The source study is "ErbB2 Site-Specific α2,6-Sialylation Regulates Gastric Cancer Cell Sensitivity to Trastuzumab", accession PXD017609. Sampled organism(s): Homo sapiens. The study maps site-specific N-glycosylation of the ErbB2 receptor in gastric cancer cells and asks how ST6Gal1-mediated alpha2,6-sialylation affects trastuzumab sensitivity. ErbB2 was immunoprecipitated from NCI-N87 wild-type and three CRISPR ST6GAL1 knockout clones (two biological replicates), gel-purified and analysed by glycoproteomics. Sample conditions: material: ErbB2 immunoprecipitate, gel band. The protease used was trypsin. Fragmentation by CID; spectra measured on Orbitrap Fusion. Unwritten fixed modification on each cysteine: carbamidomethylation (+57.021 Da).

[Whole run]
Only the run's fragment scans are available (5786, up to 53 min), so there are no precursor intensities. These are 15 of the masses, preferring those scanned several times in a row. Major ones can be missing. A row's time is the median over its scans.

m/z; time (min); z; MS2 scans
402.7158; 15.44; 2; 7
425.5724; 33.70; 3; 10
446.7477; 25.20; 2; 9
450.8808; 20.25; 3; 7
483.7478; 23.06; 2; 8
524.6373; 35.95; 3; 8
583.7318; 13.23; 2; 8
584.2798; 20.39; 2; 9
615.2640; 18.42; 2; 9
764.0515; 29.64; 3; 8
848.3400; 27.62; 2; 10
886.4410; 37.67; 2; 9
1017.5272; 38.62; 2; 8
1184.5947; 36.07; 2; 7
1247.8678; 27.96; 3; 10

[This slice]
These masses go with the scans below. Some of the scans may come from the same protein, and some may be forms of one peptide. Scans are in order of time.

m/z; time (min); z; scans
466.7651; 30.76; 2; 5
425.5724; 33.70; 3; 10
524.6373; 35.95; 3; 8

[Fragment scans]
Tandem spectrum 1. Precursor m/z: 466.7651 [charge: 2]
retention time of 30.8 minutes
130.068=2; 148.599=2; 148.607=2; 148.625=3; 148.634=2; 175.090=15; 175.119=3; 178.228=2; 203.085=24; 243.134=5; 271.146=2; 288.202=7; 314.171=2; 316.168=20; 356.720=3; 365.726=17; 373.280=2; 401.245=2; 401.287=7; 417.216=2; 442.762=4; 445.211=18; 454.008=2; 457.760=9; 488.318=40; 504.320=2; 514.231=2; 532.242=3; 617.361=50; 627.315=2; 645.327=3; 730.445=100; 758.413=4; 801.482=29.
Candidate sequences:
1) MAESIIIR [65%]
2) MAEISIIR [30%]
Protein: Nuclear protein localization protein 4 homolog (NPLOC4, Q8TAT6), if the peptide is right
Annotation under the best match:
130.068=2 <none>; 148.599=2 <none>; 148.607=2 <none>; 148.625=3 <none>; 148.634=2 <none>; 175.090=15 <a2>; 175.119=3 <y1>; 178.228=2 <none>; 203.085=24 <b2>; 243.134=5 <none>; 271.146=2 <none>; 288.202=7 <y2>; 314.171=2 <none>; 316.168=20 <none>; 356.720=3 <y6-18^2+>; 365.726=17 <y6^2+>; 373.280=2 <none>; 401.245=2 <y7^2+>; 401.287=7 <y3>; 417.216=2 <none>; 442.762=4 <none>; 445.211=18 <none>; 454.008=2 <none>; 457.760=9 <parent-18^2+>; 488.318=40 <none>; 504.320=2 <none>; 514.231=2 <b5-18>; 532.242=3 <b5>; 617.361=50 <none>; 627.315=2 <b6-18>; 645.327=3 <b6>; 730.445=100 <y6>; 758.413=4 <b7>; 801.482=29 <y7>.

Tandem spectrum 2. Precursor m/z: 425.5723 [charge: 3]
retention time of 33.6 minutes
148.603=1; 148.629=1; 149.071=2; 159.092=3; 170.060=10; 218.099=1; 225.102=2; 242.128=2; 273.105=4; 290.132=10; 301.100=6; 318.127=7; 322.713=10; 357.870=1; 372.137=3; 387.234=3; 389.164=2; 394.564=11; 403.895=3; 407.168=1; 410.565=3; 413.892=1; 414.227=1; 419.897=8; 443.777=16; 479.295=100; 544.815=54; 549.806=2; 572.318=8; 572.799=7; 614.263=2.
Candidate sequences:
1) WMALESILRR [99%]
Protein: Receptor tyrosine-protein kinase erbB-2 (ERBB2, P04626)
Annotation:
148.603=1 <none>; 148.629=1 <none>; 149.071=2 <none>; 159.092=3 <immonium W>; 170.060=10 <none>; 218.099=1 <none>; 225.102=2 <none>; 242.128=2 <none>; 273.105=4 <none>; 290.132=10 <a2>; 301.100=6 <none>; 318.127=7 <b2>; 322.713=10 <y5^2+>; 357.870=1 <none>; 372.137=3 <none>; 387.234=3 <y6^2+>; 389.164=2 <b3>; 394.564=11 <none>; 403.895=3 <none>; 407.168=1 <none>; 410.565=3 <none>; 413.892=1 <none>; 414.227=1 <none>; 419.897=8 <parent-17^3+>; 443.777=16 <y7^2+>; 479.295=100 <y8^2+>; 544.815=54 <y9^2+>; 549.806=2 <none>; 572.318=8 <none>; 572.799=7 <none>; 614.263=2 <none>.

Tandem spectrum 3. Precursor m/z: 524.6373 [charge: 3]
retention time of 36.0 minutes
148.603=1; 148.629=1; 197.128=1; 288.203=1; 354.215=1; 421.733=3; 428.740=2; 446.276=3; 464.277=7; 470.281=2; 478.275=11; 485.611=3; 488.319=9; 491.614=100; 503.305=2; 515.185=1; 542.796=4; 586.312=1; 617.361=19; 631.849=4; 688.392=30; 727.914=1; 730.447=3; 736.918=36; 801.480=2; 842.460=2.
Candidate sequences:
1) VPIKWM(ox)ALESILR [98%]
Protein: Receptor tyrosine-protein kinase erbB-2 (ERBB2, P04626)
Annotation:
148.603=1 <none>; 148.629=1 <none>; 197.128=1 <b2>; 288.203=1 <y2>; 354.215=1 <none>; 421.733=3 <b7^2+>; 428.740=2 <none>; 446.276=3 <none>; 464.277=7 <none>; 470.281=2 <none>; 478.275=11 <b8^2+>; 485.611=3 <none>; 488.319=9 <y4>; 491.614=100 <y12^3+>; 503.305=2 <parent-64^3+>; 515.185=1 <none>; 542.796=4 <b9^2+>; 586.312=1 <b10^2+>; 617.361=19 <y5>; 631.849=4 <y10^2+>; 688.392=30 <y11^2+>; 727.914=1 <y12-18^2+>; 730.447=3 <y6>; 736.918=36 <y12^2+>; 801.480=2 <y7>; 842.460=2 <b7>.

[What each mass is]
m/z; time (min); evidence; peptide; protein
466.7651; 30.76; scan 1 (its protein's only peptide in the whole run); MAESIIIR (uncertain); NPLOC4, if the peptide is right (rests on one peptide)
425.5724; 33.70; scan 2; WMALESILRR; ERBB2
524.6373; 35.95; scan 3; VPIKWM(ox)ALESILR; ERBB2

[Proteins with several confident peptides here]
- Scans 2 and 3: 2 peptides of Receptor tyrosine-protein kinase erbB-2 (ERBB2, P04626). These scans cover residues 884-897 of its 1255 residues.